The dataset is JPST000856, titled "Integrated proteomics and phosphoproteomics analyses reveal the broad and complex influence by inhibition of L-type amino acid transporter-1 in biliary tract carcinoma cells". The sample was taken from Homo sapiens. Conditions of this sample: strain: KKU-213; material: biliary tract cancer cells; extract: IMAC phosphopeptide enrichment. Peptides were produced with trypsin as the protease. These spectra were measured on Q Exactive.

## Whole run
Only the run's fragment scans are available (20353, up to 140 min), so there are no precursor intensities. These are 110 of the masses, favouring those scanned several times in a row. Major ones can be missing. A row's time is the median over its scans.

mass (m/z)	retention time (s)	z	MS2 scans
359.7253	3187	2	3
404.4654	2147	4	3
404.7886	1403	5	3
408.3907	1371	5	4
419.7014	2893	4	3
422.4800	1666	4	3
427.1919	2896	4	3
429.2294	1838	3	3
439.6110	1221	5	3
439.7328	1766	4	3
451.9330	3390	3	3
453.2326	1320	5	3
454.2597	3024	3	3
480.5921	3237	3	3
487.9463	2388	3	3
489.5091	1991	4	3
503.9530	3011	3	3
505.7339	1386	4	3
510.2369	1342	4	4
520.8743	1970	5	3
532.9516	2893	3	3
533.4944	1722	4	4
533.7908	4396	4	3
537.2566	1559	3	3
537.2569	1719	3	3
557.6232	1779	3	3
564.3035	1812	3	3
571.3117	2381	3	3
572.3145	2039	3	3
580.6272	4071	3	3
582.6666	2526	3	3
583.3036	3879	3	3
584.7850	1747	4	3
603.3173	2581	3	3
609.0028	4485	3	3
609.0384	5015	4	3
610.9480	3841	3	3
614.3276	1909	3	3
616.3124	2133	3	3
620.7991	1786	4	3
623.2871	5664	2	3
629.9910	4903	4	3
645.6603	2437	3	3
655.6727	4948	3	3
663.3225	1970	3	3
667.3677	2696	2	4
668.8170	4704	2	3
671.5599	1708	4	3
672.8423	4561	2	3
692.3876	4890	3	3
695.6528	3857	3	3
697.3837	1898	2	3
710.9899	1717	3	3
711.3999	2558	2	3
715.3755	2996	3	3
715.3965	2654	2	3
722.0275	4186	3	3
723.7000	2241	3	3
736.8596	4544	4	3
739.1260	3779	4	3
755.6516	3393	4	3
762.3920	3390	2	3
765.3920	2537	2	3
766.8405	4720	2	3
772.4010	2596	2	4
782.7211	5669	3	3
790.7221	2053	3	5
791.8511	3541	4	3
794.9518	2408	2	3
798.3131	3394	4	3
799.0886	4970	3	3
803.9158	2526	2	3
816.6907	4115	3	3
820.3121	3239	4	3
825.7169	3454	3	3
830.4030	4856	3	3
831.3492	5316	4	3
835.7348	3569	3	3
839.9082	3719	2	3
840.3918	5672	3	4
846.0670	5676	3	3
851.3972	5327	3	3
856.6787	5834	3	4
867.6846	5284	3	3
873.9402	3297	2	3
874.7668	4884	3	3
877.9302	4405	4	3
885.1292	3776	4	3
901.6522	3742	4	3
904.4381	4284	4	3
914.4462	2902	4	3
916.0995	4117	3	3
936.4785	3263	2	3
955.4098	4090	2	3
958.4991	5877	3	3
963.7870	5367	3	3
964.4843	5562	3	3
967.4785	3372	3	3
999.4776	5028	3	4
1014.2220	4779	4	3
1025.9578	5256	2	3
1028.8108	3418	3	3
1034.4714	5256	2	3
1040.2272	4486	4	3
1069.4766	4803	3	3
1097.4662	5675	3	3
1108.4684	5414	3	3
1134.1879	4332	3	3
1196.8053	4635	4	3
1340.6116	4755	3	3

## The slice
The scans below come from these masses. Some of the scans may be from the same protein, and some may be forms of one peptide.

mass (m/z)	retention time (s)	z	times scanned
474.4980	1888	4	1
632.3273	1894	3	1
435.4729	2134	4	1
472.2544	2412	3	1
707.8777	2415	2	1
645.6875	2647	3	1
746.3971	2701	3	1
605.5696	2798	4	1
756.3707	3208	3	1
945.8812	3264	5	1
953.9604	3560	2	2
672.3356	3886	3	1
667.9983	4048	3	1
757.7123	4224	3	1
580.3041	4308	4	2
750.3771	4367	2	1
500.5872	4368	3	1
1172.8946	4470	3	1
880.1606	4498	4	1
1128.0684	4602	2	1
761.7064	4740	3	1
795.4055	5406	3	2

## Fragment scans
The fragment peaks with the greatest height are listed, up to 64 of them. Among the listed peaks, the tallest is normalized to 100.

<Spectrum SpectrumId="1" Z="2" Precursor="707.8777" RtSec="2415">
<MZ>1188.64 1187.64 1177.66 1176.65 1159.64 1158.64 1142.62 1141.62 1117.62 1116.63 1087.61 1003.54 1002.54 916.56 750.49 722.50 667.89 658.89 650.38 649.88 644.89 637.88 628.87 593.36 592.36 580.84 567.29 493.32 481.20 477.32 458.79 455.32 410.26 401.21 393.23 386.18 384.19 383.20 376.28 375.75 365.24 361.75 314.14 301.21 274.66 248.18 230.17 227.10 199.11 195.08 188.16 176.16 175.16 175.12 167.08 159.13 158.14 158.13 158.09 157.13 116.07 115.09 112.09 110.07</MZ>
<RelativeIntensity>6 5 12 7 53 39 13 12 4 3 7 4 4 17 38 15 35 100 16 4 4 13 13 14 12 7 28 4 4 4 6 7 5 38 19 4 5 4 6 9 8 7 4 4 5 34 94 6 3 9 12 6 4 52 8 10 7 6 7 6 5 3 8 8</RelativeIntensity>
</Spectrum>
Peak labels:
y1 +R	175.12
y3 +PE	401.21
b1 +(+229.16)-Y	393.23
b2 +K(+229.16)	750.49
y1-NH3	158.09
y3-H2O	383.20
y3-NH3	384.19
y5-H3PO4	567.29
b4-H3PO4	916.56
b4-H3PO4++	458.79
a1	365.24
a2	722.50
p-H3PO4++	658.89
imm. R-NH3	112.09
intact tag	230.17
First choice: (+229.16)-YK(+229.16)PS(+79.97)PER (99%)
Protein: Signal-induced proliferation-associated 1-like protein 3 (SIPA1L3, O60292) (or a close relative)

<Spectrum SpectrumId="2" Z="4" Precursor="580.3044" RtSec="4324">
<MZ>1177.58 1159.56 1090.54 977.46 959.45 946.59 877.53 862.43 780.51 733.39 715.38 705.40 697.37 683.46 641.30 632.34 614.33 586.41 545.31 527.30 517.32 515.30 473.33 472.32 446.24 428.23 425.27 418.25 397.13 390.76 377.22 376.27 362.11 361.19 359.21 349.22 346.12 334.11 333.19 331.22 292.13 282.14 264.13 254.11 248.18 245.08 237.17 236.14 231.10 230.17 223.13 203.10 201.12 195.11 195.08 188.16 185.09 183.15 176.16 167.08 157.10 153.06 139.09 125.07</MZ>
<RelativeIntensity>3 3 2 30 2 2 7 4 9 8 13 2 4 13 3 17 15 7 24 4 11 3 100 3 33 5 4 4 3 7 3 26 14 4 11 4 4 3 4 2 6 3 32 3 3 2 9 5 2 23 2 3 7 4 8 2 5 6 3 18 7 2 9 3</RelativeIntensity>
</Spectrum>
Peak labels:
y1 +K(+229.16)	376.27
y2 +P	473.33
y2++	237.17
y3 +L	586.41
y4 +P	683.46
y5 +P	780.51
y5++	390.76
b1 +(+229.16)-E	359.21
b2 +S	446.24
b3 +V	545.31
b4 +S	632.34
b5 +T	733.39
b6 +E	862.43
b7 +D	977.46
b8 +L	1090.54
b9 +S	1177.58
y6-H3PO4++	425.27
y7-H3PO4	946.59
b2-H2O	428.23
b3-H2O	527.30
b4-H2O	614.33
b5-H2O	715.38
b7-H2O	959.45
b9-H2O	1159.56
a1	331.22
a2	418.25
a3	517.32
a5	705.40
int. SP-CO	157.10
int. SP-H2O	167.08
int. SP	185.09
int. PP	195.11
int. LS	201.12
int. TE-CO	203.10
int. TE	231.10
int. ED	245.08
int. SPP-H2O	264.13
int. SPP	282.14
int. TED	346.12
int. PPS(+79.97)	362.11
intact tag	230.17
First choice: (+229.16)-ESVSTEDLSPPS(+79.97)PPLPK(+229.16) (98%)
Protein: RE1-silencing transcription factor (REST, Q13127)

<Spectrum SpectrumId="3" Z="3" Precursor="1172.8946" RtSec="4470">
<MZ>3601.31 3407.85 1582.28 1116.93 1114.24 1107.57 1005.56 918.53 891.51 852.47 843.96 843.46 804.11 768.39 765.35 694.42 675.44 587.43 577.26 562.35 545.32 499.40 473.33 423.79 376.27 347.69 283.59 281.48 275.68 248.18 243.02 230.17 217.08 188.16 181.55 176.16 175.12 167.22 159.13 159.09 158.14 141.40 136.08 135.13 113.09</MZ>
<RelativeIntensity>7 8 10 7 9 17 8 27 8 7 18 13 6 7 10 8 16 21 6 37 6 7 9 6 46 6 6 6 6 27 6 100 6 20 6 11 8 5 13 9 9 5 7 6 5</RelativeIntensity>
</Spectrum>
Peak labels:
y1 +K(+229.16)	376.27
y2 +W	562.35
y3 +L	675.44
y5 +SE	891.51
b1 +(+229.16)-K(+229.16)	587.43
b4 +SED	918.53
b5 +S	1005.56
b8++ +LLR	694.42
y2-NH3	545.32
b11-H3PO4++	843.46
imm. W	159.09
intact tag	230.17
b11-H3PO4++ 13C	843.96
First choice: (+229.16)-K(+229.16)SEDSLLRNS(+79.97)DEEES(+79.97)ASESELWK(+229.16) via the M+1 peak (75%) / (+229.16)-K(+229.16)SEDSLLRNS(+79.97)DEEESAS(+79.97)ESELWK(+229.16) via the M+1 peak (5%) / something unlisted (20%)
Protein: Protein FRA10AC1 (FRA10AC1, Q70Z53), if the peptide is right

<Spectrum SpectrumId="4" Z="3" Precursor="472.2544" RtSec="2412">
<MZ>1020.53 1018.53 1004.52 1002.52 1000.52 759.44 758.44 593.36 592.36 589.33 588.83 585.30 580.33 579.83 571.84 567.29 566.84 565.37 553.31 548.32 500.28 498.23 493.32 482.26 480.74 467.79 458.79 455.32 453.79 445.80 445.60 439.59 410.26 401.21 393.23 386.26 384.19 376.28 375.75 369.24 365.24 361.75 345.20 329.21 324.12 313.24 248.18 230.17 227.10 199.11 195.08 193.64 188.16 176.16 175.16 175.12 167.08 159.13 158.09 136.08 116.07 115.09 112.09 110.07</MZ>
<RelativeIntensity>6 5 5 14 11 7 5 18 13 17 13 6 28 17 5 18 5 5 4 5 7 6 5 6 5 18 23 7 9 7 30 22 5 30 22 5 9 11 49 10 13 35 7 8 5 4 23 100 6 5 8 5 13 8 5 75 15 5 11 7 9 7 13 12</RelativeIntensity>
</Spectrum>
The same neutral mass as scan 1, at another charge and at about the same time. The peaks in common include scan 1's b1, y1 and y3.
Peak labels:
y1 +R	175.12
y3 +PE	401.21
b1 +(+229.16)-Y	393.23
b2++ +K(+229.16)	375.75
y1-NH3	158.09
y3-NH3	384.19
y5-H3PO4	567.29
y6-H2O	1004.52
b4-H3PO4++	458.79
b6-H3PO4++	571.84
a1	365.24
p-H3PO4+++	439.59
imm. R-NH3	112.09
imm. Y	136.08
intact tag	230.17
First choice: (+229.16)-YK(+229.16)PS(+79.97)PER (98%)
Protein: Signal-induced proliferation-associated 1-like protein 3 (SIPA1L3, O60292) (or a close relative)

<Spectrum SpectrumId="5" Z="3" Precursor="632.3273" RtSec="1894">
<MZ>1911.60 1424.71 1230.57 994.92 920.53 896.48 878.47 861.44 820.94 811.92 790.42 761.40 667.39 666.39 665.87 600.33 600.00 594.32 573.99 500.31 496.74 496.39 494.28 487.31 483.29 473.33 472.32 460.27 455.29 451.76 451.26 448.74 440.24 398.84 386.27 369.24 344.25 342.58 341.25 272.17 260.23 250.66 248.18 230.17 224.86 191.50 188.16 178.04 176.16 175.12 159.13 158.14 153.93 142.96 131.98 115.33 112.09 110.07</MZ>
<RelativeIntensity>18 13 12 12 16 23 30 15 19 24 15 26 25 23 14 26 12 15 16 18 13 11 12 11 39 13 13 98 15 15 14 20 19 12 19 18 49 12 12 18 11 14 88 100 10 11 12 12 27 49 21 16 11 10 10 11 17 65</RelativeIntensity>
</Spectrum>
Peak labels:
y1 +R	175.12
b1 +(+229.16)-R	386.27
b2 +N	500.31
b2++	250.66
b6	896.48
b6++	448.74
y5-H3PO4++	451.26
b2-NH3	483.29
b4-H2O	666.39
b6-H2O	878.47
a2	472.32
imm. H	110.07
imm. R-NH3	112.09
intact tag	230.17
y5-H3PO4++ 13C	451.76
First choice: (+229.16)-RNPSPDHS(+79.97)YK(+229.16)R (85%) / something unlisted (15%)
Protein: U2 small nuclear ribonucleoprotein auxiliary factor 35 kDa subunit-related protein 2 (ZRSR2, Q15696)

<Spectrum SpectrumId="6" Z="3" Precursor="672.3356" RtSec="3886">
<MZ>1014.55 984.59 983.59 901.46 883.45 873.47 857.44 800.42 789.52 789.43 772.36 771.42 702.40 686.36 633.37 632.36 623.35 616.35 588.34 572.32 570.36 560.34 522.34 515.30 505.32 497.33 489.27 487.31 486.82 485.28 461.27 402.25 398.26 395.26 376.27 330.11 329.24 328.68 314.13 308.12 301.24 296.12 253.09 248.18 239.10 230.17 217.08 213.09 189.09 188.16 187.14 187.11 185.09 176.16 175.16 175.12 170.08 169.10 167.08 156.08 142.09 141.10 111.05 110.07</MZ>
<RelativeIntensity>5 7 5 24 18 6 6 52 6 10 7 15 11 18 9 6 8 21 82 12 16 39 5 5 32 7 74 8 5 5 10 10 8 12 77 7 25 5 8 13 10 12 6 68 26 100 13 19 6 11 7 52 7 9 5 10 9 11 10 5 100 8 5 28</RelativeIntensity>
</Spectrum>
Peak labels:
y1 +K(+229.16)	376.27
y2 +E	505.32
y3 +Q	633.37
b1 +(+229.16)-V	329.24
b2 +C(+57.02)	489.27
b3 +V	588.34
b5 +PD	800.42
b6 +T	901.46
b7 +L	1014.55
y2-H2O	487.31
y3-NH3	616.35
y4-H3PO4	702.40
y5-H3PO4	789.43
b6-H2O	883.45
a1	301.24
a2	461.27
a3	560.34
a6	873.47
int. PD-CO	185.09
int. DT-CO	189.09
int. PD	213.09
int. DT	217.08
int. PDT-H2O	296.12
int. PDT	314.13
intact tag	230.17
First choice: (+229.16)-VC(+57.02)VPDTLNSS(+79.97)QEK(+229.16) (70%) / (+229.16)-VC(+57.02)VPDTLNS(+79.97)SQEK(+229.16) (30%)
Protein: Kinesin-like protein KIF20B (KIF20B, Q96Q89)

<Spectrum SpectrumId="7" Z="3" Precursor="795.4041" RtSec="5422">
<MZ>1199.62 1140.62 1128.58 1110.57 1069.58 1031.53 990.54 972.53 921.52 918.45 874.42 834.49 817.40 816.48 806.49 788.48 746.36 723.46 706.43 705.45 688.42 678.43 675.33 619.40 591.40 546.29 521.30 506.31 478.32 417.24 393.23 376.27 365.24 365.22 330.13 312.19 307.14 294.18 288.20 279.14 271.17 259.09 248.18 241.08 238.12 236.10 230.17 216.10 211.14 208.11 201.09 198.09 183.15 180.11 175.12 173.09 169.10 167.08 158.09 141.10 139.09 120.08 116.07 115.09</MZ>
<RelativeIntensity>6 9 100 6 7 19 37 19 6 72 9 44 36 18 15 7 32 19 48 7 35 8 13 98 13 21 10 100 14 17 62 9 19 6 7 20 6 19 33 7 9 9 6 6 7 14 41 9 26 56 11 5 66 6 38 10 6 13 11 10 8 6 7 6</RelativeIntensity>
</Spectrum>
Peak labels:
y1 +R	175.12
y2 +L	288.20
y3 +E	417.24
y4 +E	546.29
y5 +E	675.33
y6 +A	746.36
y7 +A	817.40
y8 +T	918.45
y9 +L	1031.53
y10 +P	1128.58
y11 +A	1199.62
b1 +(+229.16)-Y	393.23
b2 +L	506.31
b3 +L	619.40
b4 +S	706.43
b5 +Q	834.49
b6 +S	921.52
y1-NH3	158.09
y2-NH3	271.17
y10-H2O	1110.57
b4-H2O	688.42
b5-H2O	816.48
b7-H3PO4	990.54
a1	365.24
a2	478.32
a3	591.40
a4	678.43
a5	806.49
int. PA-CO	141.10
int. PA	169.10
int. TA	173.09
int. PL-CO	183.15
int. SQ-H2O	198.09
int. AE	201.09
int. PL	211.14
int. SQ	216.10
int. EE-H2O	241.08
int. EE	259.09
int. PLT-H2O	294.18
int. PLT	312.19
int. AEE	330.13
intact tag	230.17
First choice: (+229.16)-YLLSQSS(+79.97)PAPLTAAEEELR (95%)
Protein: Twinfilin-1 (TWF1, Q12792)

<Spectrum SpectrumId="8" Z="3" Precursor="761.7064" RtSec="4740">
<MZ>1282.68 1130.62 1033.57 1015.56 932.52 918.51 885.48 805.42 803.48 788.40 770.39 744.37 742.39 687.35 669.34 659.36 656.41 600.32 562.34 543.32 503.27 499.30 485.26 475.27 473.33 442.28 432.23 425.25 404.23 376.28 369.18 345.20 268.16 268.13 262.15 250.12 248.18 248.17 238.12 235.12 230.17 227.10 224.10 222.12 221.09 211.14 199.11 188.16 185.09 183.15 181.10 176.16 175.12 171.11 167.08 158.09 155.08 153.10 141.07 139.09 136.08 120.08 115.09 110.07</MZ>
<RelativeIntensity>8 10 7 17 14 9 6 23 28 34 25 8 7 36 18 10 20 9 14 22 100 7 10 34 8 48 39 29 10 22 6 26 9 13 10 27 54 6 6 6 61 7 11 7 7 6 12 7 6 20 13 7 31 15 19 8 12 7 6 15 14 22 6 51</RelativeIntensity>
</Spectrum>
Peak labels:
y1 +R	175.12
y4 +PGL	442.28
y5 +T	543.32
y6 +L	656.41
y7 +F	803.48
y8 +E	932.52
y9 +T	1033.57
y10 +P	1130.62
b1 +(+229.16)-D	345.20
b2 +S	432.23
b3 +A	503.27
b4 +P	600.32
b5 +S	687.35
b6 +T	788.40
y1-NH3	158.09
y4-NH3	425.25
y9-H2O	1015.56
b3-H2O	485.26
b5-H2O	669.34
b6-H2O	770.39
a2	404.23
a3	475.27
a5	659.36
int. PG	155.08
int. PS-H2O	167.08
int. GL	171.11
int. TP-H2O	181.10
int. PS	185.09
int. TP	199.11
int. PGL	268.16
imm. F	120.08
intact tag	230.17
First choice: (+229.16)-DSAPSTPTS(+79.97)PTEFLTPGLR (85%) / (+229.16)-DSAPSTPT(+79.97)SPTEFLTPGLR (10%)
Protein: Sacsin (SACS, Q9NZJ4)

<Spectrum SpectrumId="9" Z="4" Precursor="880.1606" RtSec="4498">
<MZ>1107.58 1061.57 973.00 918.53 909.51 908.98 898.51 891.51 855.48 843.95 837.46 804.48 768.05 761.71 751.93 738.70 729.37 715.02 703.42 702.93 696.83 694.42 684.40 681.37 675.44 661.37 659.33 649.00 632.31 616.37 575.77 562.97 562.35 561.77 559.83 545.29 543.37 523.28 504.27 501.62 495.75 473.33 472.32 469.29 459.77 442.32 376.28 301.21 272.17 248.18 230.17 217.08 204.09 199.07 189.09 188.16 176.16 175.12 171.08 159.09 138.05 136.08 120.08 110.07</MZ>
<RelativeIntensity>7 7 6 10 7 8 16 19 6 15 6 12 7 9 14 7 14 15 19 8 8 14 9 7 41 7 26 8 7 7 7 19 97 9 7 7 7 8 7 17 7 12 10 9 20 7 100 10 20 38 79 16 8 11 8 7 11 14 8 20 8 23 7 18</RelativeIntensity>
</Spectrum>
Peak labels:
y1 +K(+229.16)	376.28
y2 +W	562.35
y3 +L	675.44
y4 +E	804.48
y5 +S	891.51
y7 +SE	1107.58
b4	918.53
b4++	459.77
b6++ +SL	559.83
b7++ +L	616.37
b8++ +R	694.42
b9++ +N(+0.98)	751.93
b9+++	501.62
y7-H2O++	545.29
b11-H3PO4++	843.95
b13-H3PO4++	973.00
int. SE-CO	189.09
int. SE-H2O	199.07
int. SE	217.08
imm. W	159.09
intact tag	230.17
First choice: (+229.16)-K(+229.16)SEDSLLRN(+0.98)S(+79.97)DEEES(+79.97)ASESELWK(+229.16) via the M+1 peak (90%)
Protein: Protein FRA10AC1 (FRA10AC1, Q70Z53)

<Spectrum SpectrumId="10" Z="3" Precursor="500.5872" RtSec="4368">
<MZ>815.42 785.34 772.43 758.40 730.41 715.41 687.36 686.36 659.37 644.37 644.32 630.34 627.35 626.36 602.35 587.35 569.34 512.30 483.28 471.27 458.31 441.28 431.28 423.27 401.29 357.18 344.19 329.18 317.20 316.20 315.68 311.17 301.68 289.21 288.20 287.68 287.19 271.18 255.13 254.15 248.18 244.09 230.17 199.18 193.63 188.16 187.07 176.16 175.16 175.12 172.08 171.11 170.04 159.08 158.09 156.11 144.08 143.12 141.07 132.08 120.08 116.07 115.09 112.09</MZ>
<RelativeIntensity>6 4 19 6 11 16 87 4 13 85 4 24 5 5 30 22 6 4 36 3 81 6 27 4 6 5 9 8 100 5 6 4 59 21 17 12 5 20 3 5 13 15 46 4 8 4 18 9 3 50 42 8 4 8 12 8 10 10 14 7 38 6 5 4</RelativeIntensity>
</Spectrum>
Peak labels:
y1 +R	175.12
y2 +L	288.20
y3 +L	401.29
y4 +G	458.31
y5 +E	587.35
y6 +G	644.37
y7 +A	715.41
y8 +G	772.43
b1 +(+229.16)-S	317.20
b5	785.34
y1-NH3	158.09
y2-NH3	271.18
y4-NH3	441.28
y5-H2O	569.34
y6-H2O	626.36
y6-NH3	627.35
b3-H3PO4	483.28
b4-H3PO4	630.34
b5-H3PO4	687.36
b6-H3PO4	758.40
b7-H3PO4	815.42
a1	289.21
int. GL-CO	143.12
int. GE-CO	159.08
int. GL	171.11
int. GE	187.07
int. GEG	244.09
int. GEGL	357.18
imm. R-NH3	112.09
imm. F	120.08
intact tag	230.17
First choice: (+229.16)-SPS(+79.97)FGAGEGLLR (98%)
Protein: Rho guanine nucleotide exchange factor 17 (ARHGEF17, Q96PE2)

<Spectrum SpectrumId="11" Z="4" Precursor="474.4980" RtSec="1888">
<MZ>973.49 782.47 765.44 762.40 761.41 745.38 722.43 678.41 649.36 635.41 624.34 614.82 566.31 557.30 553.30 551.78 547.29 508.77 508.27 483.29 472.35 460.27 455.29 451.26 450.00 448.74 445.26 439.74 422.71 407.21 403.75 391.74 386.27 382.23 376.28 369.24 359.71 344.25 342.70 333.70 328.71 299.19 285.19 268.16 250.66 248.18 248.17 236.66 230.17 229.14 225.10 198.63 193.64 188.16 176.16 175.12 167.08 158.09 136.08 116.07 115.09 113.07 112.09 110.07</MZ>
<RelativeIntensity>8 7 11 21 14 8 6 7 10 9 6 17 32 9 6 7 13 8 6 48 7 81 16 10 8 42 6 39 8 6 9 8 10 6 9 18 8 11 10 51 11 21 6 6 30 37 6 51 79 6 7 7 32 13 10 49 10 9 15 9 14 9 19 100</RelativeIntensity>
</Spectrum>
Same neutral mass as scan 5, in a different charge state and at about the same time. A modification may sit on another residue here, which would move the fragments between the two sites. The peaks in common include scan 5's b1, b2++ and y1.
Peak labels:
y1 +R	175.12
y4 +SYK(+229.16)	782.47
y4++	391.74
y5++ +H	460.27
y7++ +PD	566.31
b1 +(+229.16)-R	386.27
b1++	193.64
b2++ +N	250.66
b3++ +P	299.19
y1-NH3	158.09
y3-NH3	678.41
y4-NH3	765.44
y5-H2O++	451.26
y6-H2O++	508.77
y7-H2O++	557.30
b2-NH3	483.29
b4-H3PO4++	333.70
b5-H3PO4++	382.23
b6-H3PO4++	439.74
b7-H3PO4++	508.27
b8-H3PO4++	551.78
p-H3PO4++++	450.00
int. HS	225.10
imm. H	110.07
imm. R-NH3	112.09
imm. Y	136.08
intact tag	230.17
First choice: (+229.16)-RNPS(+79.97)PDHSYK(+229.16)R (99%)
Protein: U2 small nuclear ribonucleoprotein auxiliary factor 35 kDa subunit-related protein 2 (ZRSR2, Q15696)

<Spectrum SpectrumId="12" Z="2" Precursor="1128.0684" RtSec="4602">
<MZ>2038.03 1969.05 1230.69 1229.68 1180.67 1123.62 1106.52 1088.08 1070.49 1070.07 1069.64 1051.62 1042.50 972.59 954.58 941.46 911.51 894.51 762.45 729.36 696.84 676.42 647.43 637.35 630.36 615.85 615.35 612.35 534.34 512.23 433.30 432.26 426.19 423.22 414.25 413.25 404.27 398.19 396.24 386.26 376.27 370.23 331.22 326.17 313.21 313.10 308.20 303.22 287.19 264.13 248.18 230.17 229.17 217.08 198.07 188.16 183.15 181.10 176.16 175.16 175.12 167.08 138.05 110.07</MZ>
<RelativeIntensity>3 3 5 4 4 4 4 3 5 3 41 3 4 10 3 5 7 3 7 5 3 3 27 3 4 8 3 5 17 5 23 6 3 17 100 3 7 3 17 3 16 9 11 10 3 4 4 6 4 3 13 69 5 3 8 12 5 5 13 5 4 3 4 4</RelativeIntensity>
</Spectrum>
Peak labels:
y1 +K(+229.16)	376.27
y2 +G	433.30
y3 +T	534.34
y4 +L	647.43
y5 +D	762.45
y7 +PL	972.59
y8 +P	1069.64
b1 +(+229.16)-T	331.22
b2 +T	432.26
b4 +PT	630.36
y7-H2O	954.58
y8-H2O	1051.62
y9-H2O	1180.67
b2-H2O	414.25
b4-H2O	612.35
a1	303.22
a2	404.27
int. PPL	308.20
int. PLD	326.17
int. PPLD	423.22
int. PPLDLT	637.35
intact tag	230.17
First choice: (+229.16)-TTPTMS(+79.97)EEPPLDLTGK(+229.16) (85%) / (+229.16)-TT(+79.97)PTMSEEPPLDLTGK(+229.16) (10%)
Protein: Signal-induced proliferation-associated 1-like protein 3 (SIPA1L3, O60292)

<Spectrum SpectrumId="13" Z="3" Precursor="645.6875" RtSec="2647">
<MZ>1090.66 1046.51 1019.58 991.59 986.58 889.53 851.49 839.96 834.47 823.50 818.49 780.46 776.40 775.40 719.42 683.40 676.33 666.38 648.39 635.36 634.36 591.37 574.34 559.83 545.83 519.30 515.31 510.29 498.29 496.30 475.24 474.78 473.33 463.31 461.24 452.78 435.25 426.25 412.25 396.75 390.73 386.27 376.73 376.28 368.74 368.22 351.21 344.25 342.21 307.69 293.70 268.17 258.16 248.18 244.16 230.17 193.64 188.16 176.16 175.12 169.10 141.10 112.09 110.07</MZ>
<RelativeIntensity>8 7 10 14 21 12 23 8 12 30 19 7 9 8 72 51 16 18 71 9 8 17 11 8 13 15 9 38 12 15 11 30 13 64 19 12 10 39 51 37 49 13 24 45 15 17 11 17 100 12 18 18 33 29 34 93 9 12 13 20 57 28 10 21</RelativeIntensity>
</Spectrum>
Peak labels:
y1 +K(+229.16)	376.28
y2 +S	463.31
y3 +Q	591.37
y4 +G	648.39
y5 +A	719.42
y6 +V	818.49
y7 +A	889.53
y8 +P	986.58
y13++	775.40
b1 +(+229.16)-R	386.27
b1++	193.64
b2 +E	515.31
b2++	258.16
b3++ +V	307.69
b6++ +S(+79.97)PA	475.24
y3-NH3	574.34
y5-H2O++	351.21
b2-NH3	498.29
b4-H3PO4	683.40
b4-H3PO4++	342.21
b5-H3PO4	780.46
b5-H3PO4++	390.73
b6-H3PO4	851.49
b6-H3PO4++	426.25
b7-H3PO4++	474.78
b8-H3PO4	1019.58
b8-H3PO4++	510.29
b9-H3PO4++	559.83
int. PA-CO	141.10
int. PA	169.10
int. PAV	268.17
imm. R-NH3	112.09
intact tag	230.17
First choice: (+229.16)-REVS(+79.97)PAPAVAGQSK(+229.16) (99%)
Protein: Signal-induced proliferation-associated 1-like protein 3 (SIPA1L3, O60292)

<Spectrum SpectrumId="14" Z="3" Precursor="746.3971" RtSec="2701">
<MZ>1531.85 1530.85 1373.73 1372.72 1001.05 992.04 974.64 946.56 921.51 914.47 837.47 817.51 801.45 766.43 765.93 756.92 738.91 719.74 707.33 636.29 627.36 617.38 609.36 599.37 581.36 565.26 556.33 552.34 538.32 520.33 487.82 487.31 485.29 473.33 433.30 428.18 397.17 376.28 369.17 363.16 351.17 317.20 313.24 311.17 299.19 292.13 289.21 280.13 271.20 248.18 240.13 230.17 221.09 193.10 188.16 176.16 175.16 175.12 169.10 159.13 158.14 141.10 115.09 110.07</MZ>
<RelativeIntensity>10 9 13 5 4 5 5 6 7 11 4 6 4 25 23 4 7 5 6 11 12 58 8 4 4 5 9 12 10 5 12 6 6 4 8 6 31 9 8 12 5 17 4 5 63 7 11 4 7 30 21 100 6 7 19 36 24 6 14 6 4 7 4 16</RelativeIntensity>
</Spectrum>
Peak labels:
y1 +K(+229.16)	376.28
y2 +G	433.30
y3 +S	520.33
y4 +P	617.38
y5 +K(+229.16)	974.64
y5++	487.82
y6++ +E	552.34
y11	1530.85
y11++	765.93
y12++ +A	801.45
b1 +(+229.16)-S(+79.97)	397.17
b3 +PA	565.26
b4 +A	636.29
b5 +A	707.33
y4-H2O	599.37
y11-H2O++	756.92
b4-H3PO4	538.32
b5-H3PO4	609.36
a1	369.17
int. PAA	240.13
int. PAAA	311.17
int. PGGTD	428.18
intact tag	230.17
y11++ 13C	766.43
y11 13C	1531.85
First choice: (+229.16)-S(+79.97)PAAAPGGTDEK(+229.16)PSGK(+229.16) (99%)
Protein: 26S proteasome non-ATPase regulatory subunit 2 (PSMD2, Q13200)

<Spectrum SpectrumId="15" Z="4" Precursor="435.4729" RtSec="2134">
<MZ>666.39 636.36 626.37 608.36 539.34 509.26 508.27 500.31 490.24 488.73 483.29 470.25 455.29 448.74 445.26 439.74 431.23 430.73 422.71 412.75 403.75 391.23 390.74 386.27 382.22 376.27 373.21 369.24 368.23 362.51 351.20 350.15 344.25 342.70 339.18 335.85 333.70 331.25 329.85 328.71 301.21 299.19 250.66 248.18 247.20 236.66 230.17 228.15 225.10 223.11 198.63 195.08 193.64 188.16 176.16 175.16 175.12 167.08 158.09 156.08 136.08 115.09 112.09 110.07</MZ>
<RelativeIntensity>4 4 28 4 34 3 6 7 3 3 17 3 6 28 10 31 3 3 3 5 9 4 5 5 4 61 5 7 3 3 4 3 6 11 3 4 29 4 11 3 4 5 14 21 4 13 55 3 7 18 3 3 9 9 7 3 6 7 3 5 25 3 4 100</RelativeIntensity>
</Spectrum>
Compared with scan 5, the neutral mass is about 156.10 Da lighter. Shared peaks include that scan's b1, b2 and b2++.
Peak labels:
y1 +K(+229.16)	376.27
y2 +Y	539.34
y3 +S	626.37
y4++ +H	382.22
b1 +(+229.16)-R	386.27
b1++	193.64
b2 +N	500.31
b2++	250.66
b3++ +P	299.19
b6++ +S(+79.97)PD	488.73
y3-H2O	608.36
y4-H2O++	373.21
y5-H2O++	430.73
b2-NH3	483.29
b4-H3PO4	666.39
b4-H3PO4++	333.70
b7-H3PO4++	508.27
int. HS	225.10
int. PDH	350.15
imm. H	110.07
imm. R-NH3	112.09
imm. Y	136.08
intact tag	230.17
First choice: (+229.16)-RNPS(+79.97)PDHSYK(+229.16) (95%)
Protein: U2 small nuclear ribonucleoprotein auxiliary factor 35 kDa subunit-related protein 2 (ZRSR2, Q15696)

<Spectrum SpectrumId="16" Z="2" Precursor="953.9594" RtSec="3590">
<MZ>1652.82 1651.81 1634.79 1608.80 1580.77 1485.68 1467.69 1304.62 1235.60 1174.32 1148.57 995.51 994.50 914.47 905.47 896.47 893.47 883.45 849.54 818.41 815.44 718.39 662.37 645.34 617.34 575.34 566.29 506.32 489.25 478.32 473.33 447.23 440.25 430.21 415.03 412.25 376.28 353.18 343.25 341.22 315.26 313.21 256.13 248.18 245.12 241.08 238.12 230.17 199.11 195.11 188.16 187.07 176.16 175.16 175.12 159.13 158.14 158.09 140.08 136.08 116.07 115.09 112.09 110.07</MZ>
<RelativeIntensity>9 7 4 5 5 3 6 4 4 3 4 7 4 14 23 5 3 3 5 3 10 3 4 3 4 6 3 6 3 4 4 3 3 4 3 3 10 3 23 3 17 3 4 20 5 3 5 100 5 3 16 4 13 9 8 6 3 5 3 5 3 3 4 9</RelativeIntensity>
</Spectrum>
Peak labels:
y1 +R	175.12
y5	447.23
y7 +GL	617.34
y8 +T	718.39
y9 +P	815.44
b1 +(+229.16)-L	343.25
b2 +Y	506.32
y1-NH3	158.09
y2-NH3	245.12
y5-NH3	430.21
b3-H3PO4	575.34
b4-H3PO4	662.37
b7-H3PO4	893.47
b8-H3PO4	994.50
a1	315.26
a2	478.32
int. PTG-H2O	238.12
int. PTG	256.13
int. PTGLA	440.25
imm. R-NH3	112.09
imm. Y	136.08
intact tag	230.17
First choice: (+229.16)-LYS(+79.97)SGSSTPTGLAGGSR (65%) / (+229.16)-LYSS(+79.97)GSSTPTGLAGGSR (10%) / (+229.16)-LYSSGSST(+79.97)PTGLAGGSR (10%) / (+229.16)-LYSSGSS(+79.97)TPTGLAGGSR (5%)
Protein: Signal-induced proliferation-associated 1-like protein 3 (SIPA1L3, O60292)

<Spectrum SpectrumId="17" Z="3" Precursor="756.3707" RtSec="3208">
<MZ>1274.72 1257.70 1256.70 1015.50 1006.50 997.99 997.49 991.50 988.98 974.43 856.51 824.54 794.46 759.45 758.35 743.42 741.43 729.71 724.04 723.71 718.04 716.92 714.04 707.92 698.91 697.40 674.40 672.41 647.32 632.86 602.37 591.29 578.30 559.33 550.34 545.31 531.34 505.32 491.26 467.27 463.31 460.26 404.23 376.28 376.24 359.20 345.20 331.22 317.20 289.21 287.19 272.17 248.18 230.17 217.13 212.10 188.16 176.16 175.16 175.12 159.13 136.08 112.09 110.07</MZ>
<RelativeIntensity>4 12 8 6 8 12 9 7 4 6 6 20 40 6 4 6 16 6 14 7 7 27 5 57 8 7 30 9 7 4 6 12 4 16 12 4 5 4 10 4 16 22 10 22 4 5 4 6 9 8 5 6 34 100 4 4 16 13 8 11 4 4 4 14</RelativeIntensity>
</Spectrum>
Peak labels: none made
First choice: no peptide assigned

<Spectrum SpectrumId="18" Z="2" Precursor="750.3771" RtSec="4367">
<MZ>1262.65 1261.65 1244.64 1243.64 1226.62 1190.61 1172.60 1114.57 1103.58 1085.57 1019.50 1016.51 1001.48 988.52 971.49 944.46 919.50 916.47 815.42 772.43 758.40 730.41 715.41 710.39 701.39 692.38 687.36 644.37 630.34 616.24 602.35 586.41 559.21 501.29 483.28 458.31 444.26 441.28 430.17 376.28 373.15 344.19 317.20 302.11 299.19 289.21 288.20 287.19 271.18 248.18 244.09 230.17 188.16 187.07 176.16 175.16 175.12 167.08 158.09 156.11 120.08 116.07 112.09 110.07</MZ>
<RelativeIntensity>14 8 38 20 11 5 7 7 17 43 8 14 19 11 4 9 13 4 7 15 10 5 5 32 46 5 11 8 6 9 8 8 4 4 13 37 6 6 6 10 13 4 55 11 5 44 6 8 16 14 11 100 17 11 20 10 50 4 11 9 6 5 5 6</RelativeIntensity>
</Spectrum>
The same neutral mass as scan 10, at another charge and at about the same time. Recurring here: scan 10's b1, y1, y2, y4, y6, y7 and y8.
Peak labels:
y1 +R	175.12
y2 +L	288.20
y4 +GL	458.31
y6 +GE	644.37
y7 +A	715.41
y8 +G	772.43
y9 +F	919.50
b1 +(+229.16)-S	317.20
y1-NH3	158.09
y2-NH3	271.18
y4-NH3	441.28
y10-H3PO4	988.52
y11-H3PO4	1085.57
b3-H3PO4	483.28
b4-H3PO4	630.34
b5-H3PO4	687.36
b6-H3PO4	758.40
b7-H3PO4	815.42
b8-H3PO4	944.46
b9-H3PO4	1001.48
b10-H3PO4	1114.57
a1	289.21
p-H3PO4++	701.39
int. GE	187.07
int. GEG	244.09
imm. R-NH3	112.09
imm. F	120.08
intact tag	230.17
First choice: (+229.16)-SPS(+79.97)FGAGEGLLR (95%)
Protein: Rho guanine nucleotide exchange factor 17 (ARHGEF17, Q96PE2)

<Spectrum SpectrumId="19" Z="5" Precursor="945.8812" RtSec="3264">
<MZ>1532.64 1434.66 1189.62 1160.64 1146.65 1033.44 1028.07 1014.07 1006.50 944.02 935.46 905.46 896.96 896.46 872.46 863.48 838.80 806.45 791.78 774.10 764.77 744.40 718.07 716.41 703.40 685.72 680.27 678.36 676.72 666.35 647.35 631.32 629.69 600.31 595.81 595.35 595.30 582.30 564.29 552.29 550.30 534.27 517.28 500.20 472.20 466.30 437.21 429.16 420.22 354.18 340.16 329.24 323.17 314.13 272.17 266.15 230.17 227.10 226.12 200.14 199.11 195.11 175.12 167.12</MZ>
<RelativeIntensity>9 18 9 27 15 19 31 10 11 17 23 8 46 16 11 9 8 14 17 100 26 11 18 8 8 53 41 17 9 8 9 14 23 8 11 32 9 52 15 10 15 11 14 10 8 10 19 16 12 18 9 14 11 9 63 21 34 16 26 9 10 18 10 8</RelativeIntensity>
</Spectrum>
Peak labels: none made
First choice: not identified

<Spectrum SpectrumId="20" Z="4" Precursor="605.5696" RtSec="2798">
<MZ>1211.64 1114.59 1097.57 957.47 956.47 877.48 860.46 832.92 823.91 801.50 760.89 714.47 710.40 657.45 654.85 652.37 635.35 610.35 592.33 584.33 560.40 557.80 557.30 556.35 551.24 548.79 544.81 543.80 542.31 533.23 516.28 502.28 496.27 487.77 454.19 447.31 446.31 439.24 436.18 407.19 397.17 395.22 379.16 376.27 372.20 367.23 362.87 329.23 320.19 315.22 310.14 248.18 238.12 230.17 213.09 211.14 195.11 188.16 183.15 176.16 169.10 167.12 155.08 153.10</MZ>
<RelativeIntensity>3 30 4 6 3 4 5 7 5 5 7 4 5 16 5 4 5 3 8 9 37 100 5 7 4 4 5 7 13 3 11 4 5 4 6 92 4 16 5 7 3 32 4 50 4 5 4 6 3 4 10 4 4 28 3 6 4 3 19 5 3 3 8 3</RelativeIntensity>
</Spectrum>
Peak labels:
y1 +K(+229.16)	376.27
y2 +A	447.31
y3 +L	560.40
y4 +P	657.45
y4++	329.23
y5 +G	714.47
y6 +S	801.50
b1 +(+229.16)-H	367.23
b2 +E	496.27
b3 +R	652.37
b6 +PAG	877.48
b6++	439.24
b7++ +P	487.77
b8++ +G	516.28
b3-NH3	635.35
b6-NH3	860.46
b9-H3PO4	1114.59
b9-H3PO4++	557.80
b10-H3PO4	1211.64
b11-H3PO4++	654.85
b13-H3PO4++	760.89
b15-H3PO4++	832.92
int. GP	155.08
int. PP-CO	167.12
int. PA	169.10
int. PL-CO	183.15
int. PP	195.11
int. PL	211.14
int. PD	213.09
int. PPD	310.14
int. PPDS	397.17
int. PPPD	407.19
int. PPDSG	454.19
int. PPPDSG	551.24
intact tag	230.17
First choice: (+229.16)-HERPAGPGT(+79.97)PPPDSGPLAK(+229.16) (99%)
Protein: eIF-2-alpha kinase GCN2 (EIF2AK4, Q9P2K8)

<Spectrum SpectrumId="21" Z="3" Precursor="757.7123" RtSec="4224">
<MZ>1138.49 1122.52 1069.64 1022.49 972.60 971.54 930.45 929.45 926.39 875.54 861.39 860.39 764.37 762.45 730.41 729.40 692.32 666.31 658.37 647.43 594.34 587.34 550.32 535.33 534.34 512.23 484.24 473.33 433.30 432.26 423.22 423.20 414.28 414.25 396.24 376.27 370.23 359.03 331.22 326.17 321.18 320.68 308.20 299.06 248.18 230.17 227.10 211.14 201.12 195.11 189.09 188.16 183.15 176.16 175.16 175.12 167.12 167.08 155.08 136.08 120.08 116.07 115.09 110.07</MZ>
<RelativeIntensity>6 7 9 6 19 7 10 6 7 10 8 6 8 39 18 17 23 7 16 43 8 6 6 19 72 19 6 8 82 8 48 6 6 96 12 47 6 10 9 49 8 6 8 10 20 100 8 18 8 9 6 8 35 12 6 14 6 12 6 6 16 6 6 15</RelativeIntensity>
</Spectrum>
Against scan 12, this peptide measures about 15.99 Da heavier. Recurring here: that scan's b1, y1, y2, y3, y4, y5, y7 and y8.
Peak labels:
y1 +K(+229.16)	376.27
y2 +G	433.30
y3 +T	534.34
y4 +L	647.43
y5 +D	762.45
y6 +L	875.54
y7 +P	972.60
y8 +P	1069.64
y8++	535.33
b1 +(+229.16)-T	331.22
b2 +T(+79.97)	512.23
b2-H3PO4	414.25
b4-H2O	692.32
b6-H2O	926.39
b8-CH4SO	1138.49
a2	484.24
int. PP-CO	167.12
int. PL-CO	183.15
int. PP	195.11
int. PL	211.14
int. EP	227.10
int. PPL	308.20
int. PLD	326.17
int. PPLD	423.22
intact tag	230.17
First choice: (+229.16)-TT(+79.97)PTM(+15.99)SEEPPLDLTGK(+229.16) (95%)
Protein: Signal-induced proliferation-associated 1-like protein 3 (SIPA1L3, O60292)

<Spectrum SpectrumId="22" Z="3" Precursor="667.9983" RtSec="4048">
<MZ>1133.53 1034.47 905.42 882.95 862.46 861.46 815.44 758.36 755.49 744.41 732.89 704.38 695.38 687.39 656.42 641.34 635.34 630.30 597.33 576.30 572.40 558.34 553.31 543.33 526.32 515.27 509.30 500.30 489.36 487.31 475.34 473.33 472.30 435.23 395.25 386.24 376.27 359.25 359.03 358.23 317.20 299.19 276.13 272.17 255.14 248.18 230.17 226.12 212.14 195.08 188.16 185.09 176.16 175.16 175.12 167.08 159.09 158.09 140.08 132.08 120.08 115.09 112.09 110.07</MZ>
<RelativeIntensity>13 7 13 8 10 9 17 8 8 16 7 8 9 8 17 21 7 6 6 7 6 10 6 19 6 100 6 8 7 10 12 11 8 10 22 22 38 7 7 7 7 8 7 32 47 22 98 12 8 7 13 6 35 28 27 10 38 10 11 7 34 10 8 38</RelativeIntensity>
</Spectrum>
Peak labels:
y1 +R	175.12
y2 +P	272.17
y4 +GW	515.27
y5 +D	630.30
y6 +Q	758.36
y7 +F	905.42
y8 +E	1034.47
y9 +V	1133.53
b3++ +(+229.16)-S(+79.97)K(+229.16)D	435.23
y1-NH3	158.09
y2-NH3	255.14
b3-H3PO4++	386.24
b5-H3PO4++	500.30
b8-H3PO4++	695.38
p-H3PO4+++	635.34
imm. R-NH3	112.09
imm. F	120.08
imm. W	159.09
intact tag	230.17
First choice: (+229.16)-S(+79.97)K(+229.16)DVEFQDGWPR (99%)
Protein: Signal-induced proliferation-associated 1-like protein 3 (SIPA1L3, O60292)

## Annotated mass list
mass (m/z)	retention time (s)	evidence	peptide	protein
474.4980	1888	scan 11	(+229.16)-RNPS(+79.97)PDHSYK(+229.16)R	ZRSR2
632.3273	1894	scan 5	(+229.16)-RNPSPDHS(+79.97)YK(+229.16)R	ZRSR2
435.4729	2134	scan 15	(+229.16)-RNPS(+79.97)PDHSYK(+229.16)	ZRSR2
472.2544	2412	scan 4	(+229.16)-YK(+229.16)PS(+79.97)PER	SIPA1L3 (or a close relative)
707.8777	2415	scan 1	(+229.16)-YK(+229.16)PS(+79.97)PER	SIPA1L3 (or a close relative)
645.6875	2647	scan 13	(+229.16)-REVS(+79.97)PAPAVAGQSK(+229.16)	SIPA1L3
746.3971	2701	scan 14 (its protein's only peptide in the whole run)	(+229.16)-S(+79.97)PAAAPGGTDEK(+229.16)PSGK(+229.16)	PSMD2 (rests on one peptide)
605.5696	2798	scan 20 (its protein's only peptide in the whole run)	(+229.16)-HERPAGPGT(+79.97)PPPDSGPLAK(+229.16)	EIF2AK4 (rests on one peptide)
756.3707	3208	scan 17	unknown	-
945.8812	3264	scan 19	unknown	-
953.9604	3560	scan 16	(+229.16)-LYS(+79.97)SGSSTPTGLAGGSR (site uncertain)	SIPA1L3
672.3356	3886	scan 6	(+229.16)-VC(+57.02)VPDTLNSS(+79.97)QEK(+229.16) (site uncertain)	KIF20B
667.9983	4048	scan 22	(+229.16)-S(+79.97)K(+229.16)DVEFQDGWPR	SIPA1L3
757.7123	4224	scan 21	(+229.16)-TT(+79.97)PTM(+15.99)SEEPPLDLTGK(+229.16)	SIPA1L3
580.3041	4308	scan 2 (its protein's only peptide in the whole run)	(+229.16)-ESVSTEDLSPPS(+79.97)PPLPK(+229.16)	REST (rests on one peptide)
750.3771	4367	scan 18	(+229.16)-SPS(+79.97)FGAGEGLLR	ARHGEF17
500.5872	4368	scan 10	(+229.16)-SPS(+79.97)FGAGEGLLR	ARHGEF17
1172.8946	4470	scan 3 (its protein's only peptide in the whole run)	(+229.16)-K(+229.16)SEDSLLRNS(+79.97)DEEES(+79.97)ASESELWK(+229.16) via the M+1 peak (uncertain)	FRA10AC1, if the peptide is right (rests on one peptide)
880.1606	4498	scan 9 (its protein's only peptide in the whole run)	(+229.16)-K(+229.16)SEDSLLRN(+0.98)S(+79.97)DEEES(+79.97)ASESELWK(+229.16) via the M+1 peak	FRA10AC1 (rests on one peptide)
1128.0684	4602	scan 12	(+229.16)-TTPTMS(+79.97)EEPPLDLTGK(+229.16) (site uncertain)	SIPA1L3
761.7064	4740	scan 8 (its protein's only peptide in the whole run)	(+229.16)-DSAPSTPTS(+79.97)PTEFLTPGLR (site uncertain)	SACS (rests on one peptide)
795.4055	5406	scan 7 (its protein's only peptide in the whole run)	(+229.16)-YLLSQSS(+79.97)PAPLTAAEEELR	TWF1 (rests on one peptide)

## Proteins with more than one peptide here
- Scans 1, 4, 12, 13, 16, 21 and 22: 5 peptides of Signal-induced proliferation-associated 1-like protein 3 (SIPA1L3, O60292). These scans cover residues 146-157, 1172-1178, 1361-1374, 1380-1396 and 1702-1717 of its 1781 residues. 1 of the peptides could also come from a close relative.
- Scans 5, 11 and 15: 2 peptides of U2 small nuclear ribonucleoprotein auxiliary factor 35 kDa subunit-related protein 2 (ZRSR2, Q15696). These scans cover residues 381-391 of its 482 residues.